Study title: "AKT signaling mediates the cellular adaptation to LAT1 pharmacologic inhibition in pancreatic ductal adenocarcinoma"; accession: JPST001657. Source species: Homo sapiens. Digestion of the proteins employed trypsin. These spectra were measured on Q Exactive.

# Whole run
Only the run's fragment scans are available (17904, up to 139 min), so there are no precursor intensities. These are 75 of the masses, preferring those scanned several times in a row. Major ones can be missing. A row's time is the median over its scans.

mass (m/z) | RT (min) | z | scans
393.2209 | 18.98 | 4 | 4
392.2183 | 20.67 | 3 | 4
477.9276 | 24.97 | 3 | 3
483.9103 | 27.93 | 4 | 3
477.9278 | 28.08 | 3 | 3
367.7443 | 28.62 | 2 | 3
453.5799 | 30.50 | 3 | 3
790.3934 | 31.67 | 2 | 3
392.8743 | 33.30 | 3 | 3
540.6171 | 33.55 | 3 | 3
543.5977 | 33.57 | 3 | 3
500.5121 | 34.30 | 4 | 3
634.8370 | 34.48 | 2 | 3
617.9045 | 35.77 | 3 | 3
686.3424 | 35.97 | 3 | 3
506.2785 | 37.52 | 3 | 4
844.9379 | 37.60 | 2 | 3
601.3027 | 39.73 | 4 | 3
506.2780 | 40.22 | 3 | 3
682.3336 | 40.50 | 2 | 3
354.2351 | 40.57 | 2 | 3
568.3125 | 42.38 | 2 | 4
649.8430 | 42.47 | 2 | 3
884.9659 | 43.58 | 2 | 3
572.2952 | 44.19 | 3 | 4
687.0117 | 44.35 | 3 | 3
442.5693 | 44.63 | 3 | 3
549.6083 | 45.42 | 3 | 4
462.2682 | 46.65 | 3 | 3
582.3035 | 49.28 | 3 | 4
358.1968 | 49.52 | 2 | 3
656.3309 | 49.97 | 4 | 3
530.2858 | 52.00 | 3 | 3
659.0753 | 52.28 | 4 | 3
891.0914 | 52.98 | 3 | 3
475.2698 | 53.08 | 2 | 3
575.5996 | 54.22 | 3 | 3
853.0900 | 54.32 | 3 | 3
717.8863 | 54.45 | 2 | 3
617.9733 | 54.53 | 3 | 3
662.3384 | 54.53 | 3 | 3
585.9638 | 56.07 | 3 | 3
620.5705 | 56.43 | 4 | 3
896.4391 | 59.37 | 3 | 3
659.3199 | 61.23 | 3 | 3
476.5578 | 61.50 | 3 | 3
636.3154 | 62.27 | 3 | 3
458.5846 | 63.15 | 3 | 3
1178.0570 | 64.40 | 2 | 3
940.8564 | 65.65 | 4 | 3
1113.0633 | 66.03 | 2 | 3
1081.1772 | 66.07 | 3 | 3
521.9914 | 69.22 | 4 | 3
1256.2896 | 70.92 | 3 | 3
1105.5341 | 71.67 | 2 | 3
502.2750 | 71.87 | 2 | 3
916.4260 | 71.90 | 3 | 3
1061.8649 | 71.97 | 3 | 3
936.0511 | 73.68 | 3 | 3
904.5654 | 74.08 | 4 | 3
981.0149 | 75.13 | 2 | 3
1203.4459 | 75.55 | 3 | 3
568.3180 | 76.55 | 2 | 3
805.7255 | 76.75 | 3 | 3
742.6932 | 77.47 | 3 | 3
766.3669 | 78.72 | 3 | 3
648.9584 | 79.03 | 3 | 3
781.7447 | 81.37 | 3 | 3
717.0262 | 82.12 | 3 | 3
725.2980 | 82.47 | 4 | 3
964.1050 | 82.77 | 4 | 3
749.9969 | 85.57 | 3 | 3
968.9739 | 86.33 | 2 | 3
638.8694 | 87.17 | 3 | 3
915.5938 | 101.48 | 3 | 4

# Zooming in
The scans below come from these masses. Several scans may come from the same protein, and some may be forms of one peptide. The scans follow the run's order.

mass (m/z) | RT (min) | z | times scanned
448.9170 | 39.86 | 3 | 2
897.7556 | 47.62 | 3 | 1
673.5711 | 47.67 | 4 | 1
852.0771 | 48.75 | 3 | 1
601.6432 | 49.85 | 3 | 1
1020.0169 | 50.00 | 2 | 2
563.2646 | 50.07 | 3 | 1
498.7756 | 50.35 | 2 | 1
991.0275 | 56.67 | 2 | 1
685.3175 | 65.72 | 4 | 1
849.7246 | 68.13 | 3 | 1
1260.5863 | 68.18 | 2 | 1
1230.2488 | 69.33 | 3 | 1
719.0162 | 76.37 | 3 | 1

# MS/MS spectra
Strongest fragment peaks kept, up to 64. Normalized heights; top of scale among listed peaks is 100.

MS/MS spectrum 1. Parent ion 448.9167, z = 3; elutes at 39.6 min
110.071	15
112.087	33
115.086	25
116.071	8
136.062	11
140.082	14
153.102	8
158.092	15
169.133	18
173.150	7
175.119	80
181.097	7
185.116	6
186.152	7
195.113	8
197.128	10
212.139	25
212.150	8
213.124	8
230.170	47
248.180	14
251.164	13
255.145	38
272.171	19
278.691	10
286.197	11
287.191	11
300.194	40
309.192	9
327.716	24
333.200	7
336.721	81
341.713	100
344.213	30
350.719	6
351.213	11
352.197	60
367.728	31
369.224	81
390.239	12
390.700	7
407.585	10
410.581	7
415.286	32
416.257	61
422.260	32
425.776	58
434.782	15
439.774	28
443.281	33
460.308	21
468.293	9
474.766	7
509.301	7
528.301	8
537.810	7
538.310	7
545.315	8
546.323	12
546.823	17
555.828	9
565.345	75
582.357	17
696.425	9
Putative peptide: (tmt)-GGVRT(ph)PVPPR
Confidence: 0.99
Source protein: Nucleolar and spindle-associated protein 1 (NUSAP1, Q9BXS6)
Fragment annotation:
mz,ion
112.09,imm(R-NH3)
158.09,y1-NH3
169.13,internal-PV-CO
175.12,y1
185.12,y3^2
195.11,internal-PP
197.13,internal-PV
230.17,whole tag
255.15,y2-NH3
272.17,y2
287.19,b1
300.19,b4^2
341.71,b5-H3PO4^2
344.21,b2
351.21,y3-H2O
352.20,y3-NH3
369.22,y3
390.24,b6-H3PO4^2
390.70,b5^2
415.29,a3
416.26,precursor-H3PO4^3
439.77,b7-H3PO4^2
443.28,b3
468.29,y4
565.35,y5
582.36,b4-NH3

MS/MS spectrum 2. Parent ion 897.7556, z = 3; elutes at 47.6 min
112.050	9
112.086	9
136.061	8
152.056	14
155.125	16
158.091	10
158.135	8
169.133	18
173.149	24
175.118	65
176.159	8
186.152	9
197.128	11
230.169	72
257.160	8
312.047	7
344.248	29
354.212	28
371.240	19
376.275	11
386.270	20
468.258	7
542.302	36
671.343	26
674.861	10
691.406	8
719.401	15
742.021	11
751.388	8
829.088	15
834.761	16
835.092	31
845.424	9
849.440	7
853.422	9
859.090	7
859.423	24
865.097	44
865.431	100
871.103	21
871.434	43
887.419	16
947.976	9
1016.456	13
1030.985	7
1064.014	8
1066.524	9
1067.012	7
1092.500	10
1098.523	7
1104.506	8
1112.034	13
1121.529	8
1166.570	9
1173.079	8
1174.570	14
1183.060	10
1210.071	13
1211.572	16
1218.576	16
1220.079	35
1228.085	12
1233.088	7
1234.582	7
Putative peptide: (tmt)-RGFEGS(ph)C(cam)SQK(tmt)ESEEGNPVR
Confidence: 0.50
Not ruled out: (tmt)-RGFEGSC(cam)S(ph)QK(tmt)ESEEGNPVR, 0.45
Source protein: 17S U2 SnRNP complex component HTATSF1 (HTATSF1, O43719)
Fragment annotation (first sequence):
mz,ion
112.09,imm(R-NH3)
158.09,y1-NH3
175.12,y1
230.17,whole tag
257.16,y2-NH3
354.21,y3-NH3
371.24,y3
386.27,b1
468.26,y4-NH3
542.30,y5
671.34,y6
691.41,a4
719.40,b4
751.39,y11^2
865.10,precursor-H3PO4^3
865.43,precursor-H3PO4^3 iso1
887.42,y8
1016.46,y9
1092.50,b8-H3PO4
1104.51,y18-H3PO4^2
1112.03,b16-H3PO4^2

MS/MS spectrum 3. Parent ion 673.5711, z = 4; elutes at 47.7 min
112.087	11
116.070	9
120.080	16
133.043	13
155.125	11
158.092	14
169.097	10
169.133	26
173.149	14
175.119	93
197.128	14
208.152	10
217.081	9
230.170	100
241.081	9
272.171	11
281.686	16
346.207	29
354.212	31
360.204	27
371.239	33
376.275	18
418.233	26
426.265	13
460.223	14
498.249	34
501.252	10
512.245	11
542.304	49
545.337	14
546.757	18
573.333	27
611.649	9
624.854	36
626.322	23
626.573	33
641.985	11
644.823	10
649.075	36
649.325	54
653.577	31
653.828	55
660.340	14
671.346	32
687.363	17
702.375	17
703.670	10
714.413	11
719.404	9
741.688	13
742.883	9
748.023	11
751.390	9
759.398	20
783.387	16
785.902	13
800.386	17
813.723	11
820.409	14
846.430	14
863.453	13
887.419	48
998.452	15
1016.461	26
Putative peptide: (tmt)-RGFEGSC(cam)S(ph)QK(tmt)ESEEGNPVR
Confidence: 0.99
Source protein: 17S U2 SnRNP complex component HTATSF1 (HTATSF1, O43719)
Fragment annotation:
mz,ion
112.09,imm(R-NH3)
120.08,imm(F)
133.04,imm(C(cam))
158.09,y1-NH3
169.13,internal-PV-CO
175.12,y1
197.13,internal-PV
217.08,internal-ES
230.17,whole tag
354.21,y3-NH3
360.20,b4^2
371.24,y3
426.27,b2-NH3
512.25,b7^2
542.30,y5
546.76,b8-H3PO4^2
573.33,b3-NH3
649.08,precursor-H3PO4^4
649.33,precursor-H3PO4^4 iso1
671.35,y6
687.36,y10^2
702.38,b4-NH3
719.40,b4
742.88,y11-NH3^2
751.39,y11^2
759.40,b5-NH3
785.90,y12-H3PO4^2
800.39,y7
846.43,b6-NH3
863.45,b6
887.42,y8
998.45,y9-H2O
1016.46,y9

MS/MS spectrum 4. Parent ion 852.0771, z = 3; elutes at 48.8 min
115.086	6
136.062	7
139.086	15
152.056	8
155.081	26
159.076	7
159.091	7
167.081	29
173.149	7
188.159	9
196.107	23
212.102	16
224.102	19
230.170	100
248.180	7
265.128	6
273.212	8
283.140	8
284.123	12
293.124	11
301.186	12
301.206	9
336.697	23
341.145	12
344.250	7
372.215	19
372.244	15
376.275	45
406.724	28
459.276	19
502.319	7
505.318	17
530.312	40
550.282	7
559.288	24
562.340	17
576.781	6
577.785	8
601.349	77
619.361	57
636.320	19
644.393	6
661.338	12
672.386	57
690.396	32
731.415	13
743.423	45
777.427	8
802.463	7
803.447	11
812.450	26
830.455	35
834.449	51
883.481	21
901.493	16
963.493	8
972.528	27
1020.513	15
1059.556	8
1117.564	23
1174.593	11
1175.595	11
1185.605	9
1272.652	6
Putative peptide: (tmt)-AASAAAASAASGS(ph)PGPGEGSAGGEK(tmt)
Confidence: 0.95
Source protein: Transcription intermediary factor 1-beta (TRIM28, Q13263)
Fragment annotation:
mz,ion
155.08,internal-PG
159.08,internal-AS
212.10,internal-GPG
230.17,whole tag
273.21,a1
284.12,internal-PGE
301.21,b1
336.70,y5-H2O^2
341.15,internal-GPGE
344.25,a2
372.24,b2
376.28,y1
459.28,b3
502.32,a4
505.32,y2
530.31,b4
550.28,y10-H2O^2
559.29,y10^2
562.34,y3
601.35,b5
619.36,y4
636.32,y12^2
644.39,a6
672.39,b6
690.40,y5
743.42,b7
777.43,y6
802.46,a8
812.45,b8-H2O
830.46,b8
834.45,y7
883.48,b9-H2O
901.49,b9
963.49,y8
972.53,b10
1020.51,y9
1059.56,b11
1117.56,y10
1174.59,y11
1175.60,y11 iso1
1185.61,b13-H3PO4

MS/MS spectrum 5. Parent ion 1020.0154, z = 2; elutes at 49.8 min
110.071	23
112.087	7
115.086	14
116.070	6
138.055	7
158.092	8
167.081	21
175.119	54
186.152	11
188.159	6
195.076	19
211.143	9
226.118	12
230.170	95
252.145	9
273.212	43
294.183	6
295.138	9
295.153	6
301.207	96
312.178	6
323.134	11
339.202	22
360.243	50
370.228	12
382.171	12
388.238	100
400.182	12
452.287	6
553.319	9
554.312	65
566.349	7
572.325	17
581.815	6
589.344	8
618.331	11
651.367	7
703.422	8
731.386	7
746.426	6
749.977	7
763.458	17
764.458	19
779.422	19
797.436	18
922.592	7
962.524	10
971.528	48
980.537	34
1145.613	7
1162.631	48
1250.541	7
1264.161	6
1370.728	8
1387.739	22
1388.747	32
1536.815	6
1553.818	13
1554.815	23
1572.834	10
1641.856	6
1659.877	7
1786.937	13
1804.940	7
Putative peptide: (tmt)-ASPS(ph)PQPSSQPLQIHR
Confidence: 0.99
Source protein: Echinoderm microtubule-associated protein-like 4 (EML4, Q9HC35)
Fragment annotation:
mz,ion
110.07,imm(H)
112.09,imm(R-NH3)
158.09,y1-NH3
175.12,y1
211.14,internal-PL
226.12,internal-PQ
230.17,whole tag
273.21,a1
295.15,y2-NH3
301.21,b1
312.18,y2
339.20,internal-QPL
360.24,a2
370.23,b2-H2O
388.24,b2
400.18,internal-QPSS
452.29,internal-PLQI
553.32,y4
554.31,b4-H3PO4
581.82,y10^2
589.34,internal-PLQIH
651.37,b5-H3PO4
746.43,y6-NH3
763.46,y6
779.42,b6-H3PO4
1145.61,y10-NH3
1162.63,y10
1387.74,y12
1388.75,y12 iso1
1553.82,y14-H3PO4
1554.82,y14-H3PO4 iso1

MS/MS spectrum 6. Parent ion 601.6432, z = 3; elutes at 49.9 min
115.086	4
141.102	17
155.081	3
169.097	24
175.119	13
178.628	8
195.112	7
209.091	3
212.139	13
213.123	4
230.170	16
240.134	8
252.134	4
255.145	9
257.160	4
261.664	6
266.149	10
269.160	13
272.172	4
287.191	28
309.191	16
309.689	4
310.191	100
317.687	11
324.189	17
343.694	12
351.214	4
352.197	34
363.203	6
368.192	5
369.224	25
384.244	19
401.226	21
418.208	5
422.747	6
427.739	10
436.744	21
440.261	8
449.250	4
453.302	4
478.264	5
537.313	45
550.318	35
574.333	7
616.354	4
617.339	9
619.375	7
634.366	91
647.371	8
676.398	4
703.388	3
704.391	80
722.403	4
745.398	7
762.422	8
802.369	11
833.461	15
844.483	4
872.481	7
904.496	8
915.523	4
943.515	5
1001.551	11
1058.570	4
Putative peptide: (tmt)-GPPS(ph)PGPAAQPPAPPR
Confidence: 0.99
Source protein: Selenoprotein N (SELENON, Q9NZV5)
Fragment annotation:
mz,ion
141.10,internal-PA-CO
155.08,internal-PG
169.10,internal-PA
175.12,y1
195.11,internal-PP
230.17,whole tag
240.13,internal-PAA
252.13,internal-PGP
255.15,y2-NH3
266.15,internal-PPA
269.16,y5^2
272.17,y2
287.19,b1
317.69,y6^2
351.21,y3-H2O
352.20,y3-NH3
363.20,internal-PPAP
368.19,internal-PAAQ
369.22,y3
384.24,b2
440.26,y4
453.30,a3
537.31,y5
550.32,b4-H3PO4
617.34,y6-NH3
634.37,y6
647.37,b5-H3PO4
704.39,b6-H3PO4
745.40,y7-NH3
762.42,y7
802.37,b6
833.46,y8
872.48,b8-H3PO4
904.50,y9
943.52,b9-H3PO4
1001.55,y10
1058.57,y11

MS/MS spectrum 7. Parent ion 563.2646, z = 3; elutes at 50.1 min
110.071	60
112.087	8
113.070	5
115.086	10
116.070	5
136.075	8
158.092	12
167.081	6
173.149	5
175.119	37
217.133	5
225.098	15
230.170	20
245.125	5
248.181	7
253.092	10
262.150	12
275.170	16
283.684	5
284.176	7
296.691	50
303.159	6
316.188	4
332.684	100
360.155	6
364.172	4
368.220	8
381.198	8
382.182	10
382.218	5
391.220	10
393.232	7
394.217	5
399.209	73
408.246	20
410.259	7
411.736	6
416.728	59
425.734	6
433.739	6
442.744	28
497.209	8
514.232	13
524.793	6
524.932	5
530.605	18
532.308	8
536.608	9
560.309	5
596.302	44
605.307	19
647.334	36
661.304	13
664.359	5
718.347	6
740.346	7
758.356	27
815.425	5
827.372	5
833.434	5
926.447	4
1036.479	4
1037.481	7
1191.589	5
Putative peptide: (tmt)-YRDVS(ph)PFDHSR
Confidence: 0.99
Source protein: Tyrosine-protein phosphatase non-receptor type 1 (PTPN1, P18031)
Fragment annotation:
mz,ion
110.07,imm(H)
112.09,imm(R-NH3)
136.08,imm(Y)
158.09,y1-NH3
175.12,y1
225.10,internal-HS
230.17,whole tag
245.13,y2-NH3
253.09,internal-DH
262.15,y2
275.17,b2^2
332.68,b3^2
360.16,internal-PFD
381.20,y3-H2O
382.18,y3-NH3
382.22,b4^2
393.23,b1
399.21,y3
416.73,b5-H3PO4^2
497.21,y4-NH3
514.23,y4
530.61,precursor-H3PO4^3
532.31,b2-NH3
596.30,b8-H3PO4^2
647.33,b3-NH3
661.30,y5
664.36,b3
740.35,y6-H2O
758.36,y6
827.37,y7-H3PO4
926.45,y8-H3PO4
1191.59,b8-H3PO4

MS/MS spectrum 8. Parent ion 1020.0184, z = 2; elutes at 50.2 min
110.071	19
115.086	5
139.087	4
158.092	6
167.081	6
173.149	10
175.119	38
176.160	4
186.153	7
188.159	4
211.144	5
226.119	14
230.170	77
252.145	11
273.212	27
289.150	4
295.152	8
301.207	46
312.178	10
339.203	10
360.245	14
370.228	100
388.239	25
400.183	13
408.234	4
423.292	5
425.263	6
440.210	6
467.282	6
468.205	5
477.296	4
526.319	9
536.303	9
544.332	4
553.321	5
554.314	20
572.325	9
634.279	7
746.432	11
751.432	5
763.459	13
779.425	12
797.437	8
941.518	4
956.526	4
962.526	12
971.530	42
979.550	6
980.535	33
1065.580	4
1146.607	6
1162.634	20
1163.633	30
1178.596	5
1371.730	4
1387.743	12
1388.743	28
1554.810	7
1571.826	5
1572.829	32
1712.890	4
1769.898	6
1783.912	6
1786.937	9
The same precursor as scan 5. A modification may sit on another residue here, which would move the fragments between the two sites. Shared peaks include scan 5's b1, y1, y2, y4, y6, y10 and y12.
Putative peptide: (tmt)-AS(ph)PSPQPSSQPLQIHR
Confidence: 0.99
Source protein: Echinoderm microtubule-associated protein-like 4 (EML4, Q9HC35)
Fragment annotation:
mz,ion
110.07,imm(H)
158.09,y1-NH3
175.12,y1
211.14,internal-PL
226.12,internal-PQ
230.17,whole tag
273.21,a1
295.15,y2-NH3
301.21,b1
312.18,y2
339.20,internal-QPL
370.23,b2-H3PO4
400.18,internal-QPSS
408.23,y3-NH3
425.26,y3
440.21,a2
467.28,b3-H3PO4
468.21,b2
553.32,y4
554.31,b4-H3PO4
634.28,b4-H2O
746.43,y6-NH3
763.46,y6
779.43,b6-H3PO4
1065.58,y9
1162.63,y10
1178.60,b10-H3PO4
1387.74,y12
1388.74,b12-H3PO4
1554.81,y14-NH3
1571.83,y14

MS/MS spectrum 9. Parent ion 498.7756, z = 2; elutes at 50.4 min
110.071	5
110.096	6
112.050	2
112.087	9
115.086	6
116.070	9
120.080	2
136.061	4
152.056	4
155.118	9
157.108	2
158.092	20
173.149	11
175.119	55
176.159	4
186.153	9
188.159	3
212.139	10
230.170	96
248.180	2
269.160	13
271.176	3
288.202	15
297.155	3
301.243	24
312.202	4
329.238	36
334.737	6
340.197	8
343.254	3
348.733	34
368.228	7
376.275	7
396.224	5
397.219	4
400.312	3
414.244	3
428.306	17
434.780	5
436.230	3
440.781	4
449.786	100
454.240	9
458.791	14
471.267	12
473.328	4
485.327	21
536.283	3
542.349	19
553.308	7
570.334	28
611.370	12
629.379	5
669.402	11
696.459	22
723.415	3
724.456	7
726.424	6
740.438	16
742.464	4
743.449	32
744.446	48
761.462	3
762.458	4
Putative peptide: (tmt)-VVGGS(ph)LR
Confidence: 0.99
Source protein: Tyrosine-protein phosphatase non-receptor type 1 (PTPN1, P18031)
Fragment annotation:
mz,ion
112.09,imm(R-NH3)
157.11,y1-H2O
158.09,y1-NH3
175.12,y1
230.17,whole tag
271.18,y2-NH3
288.20,y2
301.24,a1
329.24,b1
400.31,a2
414.24,y4-H3PO4
428.31,b2
449.79,precursor-H3PO4^2
471.27,y5-H3PO4
485.33,b3
542.35,b4
570.33,y6-H3PO4
611.37,b5-H3PO4
724.46,b6-H3PO4

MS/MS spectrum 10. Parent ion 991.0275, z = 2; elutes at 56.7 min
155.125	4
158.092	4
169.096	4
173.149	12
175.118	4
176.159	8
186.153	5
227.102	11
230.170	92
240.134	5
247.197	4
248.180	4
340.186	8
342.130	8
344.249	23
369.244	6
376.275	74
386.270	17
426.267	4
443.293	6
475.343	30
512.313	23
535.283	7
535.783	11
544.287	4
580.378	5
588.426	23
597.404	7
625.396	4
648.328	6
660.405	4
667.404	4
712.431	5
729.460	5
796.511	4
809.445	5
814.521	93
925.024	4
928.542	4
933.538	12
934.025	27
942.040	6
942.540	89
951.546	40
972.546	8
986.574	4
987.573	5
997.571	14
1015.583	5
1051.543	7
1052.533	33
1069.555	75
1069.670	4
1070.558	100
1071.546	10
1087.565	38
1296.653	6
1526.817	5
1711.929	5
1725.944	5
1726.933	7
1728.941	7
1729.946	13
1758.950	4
Putative peptide: (tmt)-RGS(ph)LSNAGDPEIVK(tmt)
Confidence: 0.70
Not ruled out: (tmt)-RGSLS(ph)NAGDPEIVK(tmt), 0.30
Source protein: Nardilysin (NRDC, O43847)
Fragment annotation (first sequence):
mz,ion
230.17,whole tag
340.19,internal-PEI
342.13,internal-DPE
376.28,y1
386.27,b1
426.27,b2-NH3
443.29,b2
475.34,y2
512.31,b3-H3PO4
535.28,b9-H3PO4^2
588.43,y3
625.40,b4-H3PO4
648.33,b11-H3PO4^2
712.43,b5-H3PO4
796.51,y5-H2O
814.52,y5
942.04,precursor-H3PO4^2
986.57,y7
987.57,y7 iso1
1069.56,b9-H3PO4
1070.56,b9-H3PO4 iso1

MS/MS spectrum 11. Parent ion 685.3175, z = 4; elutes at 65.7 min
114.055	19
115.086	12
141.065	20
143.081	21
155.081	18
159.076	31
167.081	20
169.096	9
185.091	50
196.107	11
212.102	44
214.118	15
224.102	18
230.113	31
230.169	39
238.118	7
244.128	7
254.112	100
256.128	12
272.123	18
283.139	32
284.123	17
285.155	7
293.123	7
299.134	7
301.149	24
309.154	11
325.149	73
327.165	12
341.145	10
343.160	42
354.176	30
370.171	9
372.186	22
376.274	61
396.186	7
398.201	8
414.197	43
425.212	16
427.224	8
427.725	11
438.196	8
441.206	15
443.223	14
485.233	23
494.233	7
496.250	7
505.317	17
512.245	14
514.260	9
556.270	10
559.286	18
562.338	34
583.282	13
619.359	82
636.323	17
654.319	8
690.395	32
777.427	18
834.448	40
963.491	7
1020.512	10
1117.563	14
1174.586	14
Putative peptide: (ac)-AASAAAAS(ph)AAAASAASGSPGPGEGSAGGEK(tmt)
Confidence: 0.40
Not ruled out: (ac)-AASAAAASAAAASAASGS(ph)PGPGEGSAGGEK(tmt), 0.35; (ac)-AASAAAASAAAAS(ph)AASGSPGPGEGSAGGEK(tmt), 0.15; (ac)-AASAAAASAAAASAAS(ph)GSPGPGEGSAGGEK(tmt), 0.10
Source protein: Transcription intermediary factor 1-beta (TRIM28, Q13263)
Fragment annotation (first sequence):
mz,ion
114.06,b1
115.09,internal-AA-CO
141.07,internal-AS-H2O
143.08,internal-AA
155.08,internal-PG
159.08,internal-AS
167.08,b2-H2O
185.09,b2
212.10,internal-GPG
214.12,internal-AAA
230.11,internal-ASA
230.17,whole tag
244.13,a3
254.11,b3-H2O
272.12,b3
284.12,internal-PGE
285.16,internal-AAAA
299.13,internal-GSPG
301.15,internal-ASAA
309.15,internal-PGPG
325.15,b4-H2O
341.15,internal-GPGE
343.16,b4
376.27,y1
396.19,b5-H2O
414.20,b5
438.20,internal-PGPGE
485.23,b6
505.32,y2
556.27,b7
559.29,y10^2
562.34,y3
619.36,y4
636.32,y12^2
690.40,y5
777.43,y6
834.45,y7
963.49,y8
1020.51,y9
1117.56,y10
1174.59,y11

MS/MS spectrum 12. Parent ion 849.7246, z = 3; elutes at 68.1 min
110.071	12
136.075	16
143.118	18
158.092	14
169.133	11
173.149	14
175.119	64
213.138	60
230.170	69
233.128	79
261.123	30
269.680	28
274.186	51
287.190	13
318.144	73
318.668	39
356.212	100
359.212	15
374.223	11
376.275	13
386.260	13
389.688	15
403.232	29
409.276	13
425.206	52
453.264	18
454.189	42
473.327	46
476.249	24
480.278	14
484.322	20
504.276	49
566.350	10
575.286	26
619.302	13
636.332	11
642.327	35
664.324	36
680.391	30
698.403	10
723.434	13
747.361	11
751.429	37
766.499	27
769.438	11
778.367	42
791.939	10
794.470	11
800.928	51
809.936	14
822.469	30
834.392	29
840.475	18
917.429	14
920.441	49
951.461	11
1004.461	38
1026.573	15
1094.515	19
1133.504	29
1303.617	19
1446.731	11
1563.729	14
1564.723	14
Putative peptide: (tmt)-GS(ph)PLNAAPYGIESM(ox)SQDTEVR
Confidence: 0.99
Source protein: Tyrosine-protein phosphatase non-receptor type 1 (PTPN1, P18031)
Fragment annotation:
mz,ion
136.08,imm(Y)
158.09,y1-NH3
175.12,y1
230.17,whole tag
274.19,y2
287.19,b1
318.14,internal-PYG
356.21,b2-H3PO4
403.23,y3
453.26,b3-H3PO4
454.19,b2
504.28,y4
566.35,b4-H3PO4
619.30,y5
636.33,a4
664.32,b4
680.39,b5-H3PO4
747.36,y6
751.43,b6-H3PO4
778.37,b5
822.47,b7-H3PO4
834.39,y7
917.43,y8-CH4SO
920.44,b7
1004.46,y9-CH4SO
1133.50,y10-CH4SO
1303.62,y12-CH4SO
1563.73,y14-CH4SO
1564.72,y14-CH4SO iso1

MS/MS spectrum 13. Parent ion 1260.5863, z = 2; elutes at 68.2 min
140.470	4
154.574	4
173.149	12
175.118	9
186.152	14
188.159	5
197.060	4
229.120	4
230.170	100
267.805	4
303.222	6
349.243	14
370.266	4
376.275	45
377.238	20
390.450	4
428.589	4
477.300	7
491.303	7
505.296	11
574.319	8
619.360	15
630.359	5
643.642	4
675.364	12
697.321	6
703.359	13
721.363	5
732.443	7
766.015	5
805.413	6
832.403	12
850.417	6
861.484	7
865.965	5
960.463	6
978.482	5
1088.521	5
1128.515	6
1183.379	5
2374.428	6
Putative peptide: (tmt)-FQS(ph)EEQQQTEDELQDK(tmt)
Confidence: 0.70
Not ruled out: (tmt)-FQSEEQQQT(ph)EDELQDK(tmt), 0.30
Source protein: Beta-casein (CSN2, P02666, Bos taurus), a common contaminant
Fragment annotation (first sequence):
mz,ion
230.17,whole tag
349.24,a1
376.28,y1
377.24,b1
477.30,a2
491.30,y2
505.30,b2
574.32,b3-H3PO4
619.36,y3
703.36,b4-H3PO4
732.44,y4
832.40,b5-H3PO4
861.48,y5
960.46,b6-H3PO4
1088.52,b7-H3PO4

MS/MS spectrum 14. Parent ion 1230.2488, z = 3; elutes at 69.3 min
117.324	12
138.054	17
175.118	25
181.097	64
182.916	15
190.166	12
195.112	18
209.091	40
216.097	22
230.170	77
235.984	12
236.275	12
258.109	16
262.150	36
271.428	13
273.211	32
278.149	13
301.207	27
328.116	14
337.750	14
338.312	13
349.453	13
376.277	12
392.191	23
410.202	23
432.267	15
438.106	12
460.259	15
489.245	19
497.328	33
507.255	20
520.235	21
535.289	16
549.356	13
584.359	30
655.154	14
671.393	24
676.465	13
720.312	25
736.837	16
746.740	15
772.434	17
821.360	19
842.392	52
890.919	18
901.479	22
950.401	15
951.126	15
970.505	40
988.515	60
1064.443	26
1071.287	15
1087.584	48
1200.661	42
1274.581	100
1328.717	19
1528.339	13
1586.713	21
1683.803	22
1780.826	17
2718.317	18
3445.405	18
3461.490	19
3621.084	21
Putative peptide: (tmt)-APVSSTESVIQSNTPT(ph)PPPSQPLNETAEEESR
Confidence: 0.55
Not ruled out: (tmt)-APVSSTESVIQSNT(ph)PTPPPSQPLNETAEEESR, 0.35; (tmt)-APVSSTESVIQS(ph)NTPTPPPSQPLNETAEEESR, 0.05
Source protein: Echinoderm microtubule-associated protein-like 4 (EML4, Q9HC35)
Fragment annotation (first sequence):
mz,ion
175.12,y1
195.11,internal-PP
216.10,internal-QS
230.17,whole tag
262.15,y2
273.21,a1
301.21,b1
410.20,internal-PPSQ
497.33,b3
507.26,internal-PPPSQ
520.24,y4
584.36,b4
671.39,b5
720.31,y6
772.43,b6
821.36,y7
842.39,y15^2
890.92,y16^2
901.48,b7
950.40,y8
970.51,b8-H2O
988.52,b8
1064.44,y9
1087.58,b9
1200.66,b10
1274.58,y11
1328.72,b11
1586.71,y14
1780.83,y16

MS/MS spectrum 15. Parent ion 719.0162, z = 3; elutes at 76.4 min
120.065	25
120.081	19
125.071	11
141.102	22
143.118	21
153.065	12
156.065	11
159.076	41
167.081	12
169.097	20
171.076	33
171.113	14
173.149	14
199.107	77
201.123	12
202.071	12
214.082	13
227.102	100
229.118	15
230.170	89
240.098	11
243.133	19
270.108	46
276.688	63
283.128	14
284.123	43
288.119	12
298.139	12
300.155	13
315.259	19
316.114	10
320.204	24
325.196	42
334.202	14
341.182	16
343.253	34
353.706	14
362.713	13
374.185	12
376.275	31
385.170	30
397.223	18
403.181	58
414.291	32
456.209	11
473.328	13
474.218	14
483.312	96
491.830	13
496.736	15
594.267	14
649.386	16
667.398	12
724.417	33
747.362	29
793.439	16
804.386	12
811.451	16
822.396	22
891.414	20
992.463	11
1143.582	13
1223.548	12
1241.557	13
Putative peptide: (tmt)-LAS(ph)PSGSTSSGLEVVAPEGT
Confidence: 0.99
Source protein: Transcription intermediary factor 1-beta (TRIM28, Q13263)
Fragment annotation:
mz,ion
120.07,y1
159.08,y2-H2O
230.17,whole tag
284.12,internal-PEG
288.12,y3-H2O
298.14,internal-APE
300.16,internal-GLE
315.26,a1
343.25,b1
385.17,y4-H2O
403.18,y4
414.29,b2
456.21,y5-H2O
474.22,y5
483.31,b3-H3PO4
667.40,b5-H3PO4
724.42,b6-H3PO4
747.36,b5-H2O
804.39,b6-H2O
811.45,b7-H3PO4
822.40,b6
891.41,b7-H2O
992.46,b8-H2O
1143.58,b11-H3PO4
1223.55,b11-H2O
1241.56,b11

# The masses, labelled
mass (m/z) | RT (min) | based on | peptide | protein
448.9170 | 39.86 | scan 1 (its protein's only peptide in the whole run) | (tmt)-GGVRT(ph)PVPPR | NUSAP1 (rests on one peptide)
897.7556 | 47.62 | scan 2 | (tmt)-RGFEGS(ph)C(cam)SQK(tmt)ESEEGNPVR (site uncertain) | HTATSF1
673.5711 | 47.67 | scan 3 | (tmt)-RGFEGSC(cam)S(ph)QK(tmt)ESEEGNPVR | HTATSF1
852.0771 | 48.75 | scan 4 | (tmt)-AASAAAASAASGS(ph)PGPGEGSAGGEK(tmt) | TRIM28
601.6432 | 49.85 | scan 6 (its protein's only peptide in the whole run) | (tmt)-GPPS(ph)PGPAAQPPAPPR | SELENON (rests on one peptide)
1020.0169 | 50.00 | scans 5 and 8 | (tmt)-AS(ph)PSPQPSSQPLQIHR | EML4
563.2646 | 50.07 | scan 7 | (tmt)-YRDVS(ph)PFDHSR | PTPN1
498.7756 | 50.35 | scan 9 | (tmt)-VVGGS(ph)LR | PTPN1
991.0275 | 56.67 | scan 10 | (tmt)-RGS(ph)LSNAGDPEIVK(tmt) (site uncertain) | NRDC
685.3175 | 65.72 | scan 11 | (ac)-AASAAAAS(ph)AAAASAASGSPGPGEGSAGGEK(tmt) (site uncertain) | TRIM28
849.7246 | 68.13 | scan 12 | (tmt)-GS(ph)PLNAAPYGIESM(ox)SQDTEVR | PTPN1
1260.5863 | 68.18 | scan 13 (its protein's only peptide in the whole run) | (tmt)-FQS(ph)EEQQQTEDELQDK(tmt) (site uncertain) | CSN2 of Bos taurus, a contaminant (rests on one peptide)
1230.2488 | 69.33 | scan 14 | (tmt)-APVSSTESVIQSNTPT(ph)PPPSQPLNETAEEESR (site uncertain) | EML4
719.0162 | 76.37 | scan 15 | (tmt)-LAS(ph)PSGSTSSGLEVVAPEGT | TRIM28

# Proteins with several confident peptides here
- Scans 4, 11 and 15: 3 peptides of Transcription intermediary factor 1-beta (TRIM28, Q13263). These scans cover residues 2-31 and 592-611 of its 835 residues.
- Scans 5, 8 and 14: 2 peptides of Echinoderm microtubule-associated protein-like 4 (EML4, Q9HC35). These scans cover residues 143-158 and 884-915 of its 981 residues.
- Scans 7, 9 and 12: 3 peptides of Tyrosine-protein phosphatase non-receptor type 1 (PTPN1, P18031). These scans cover residues 46-56, 351-371 and 374-380 of its 435 residues.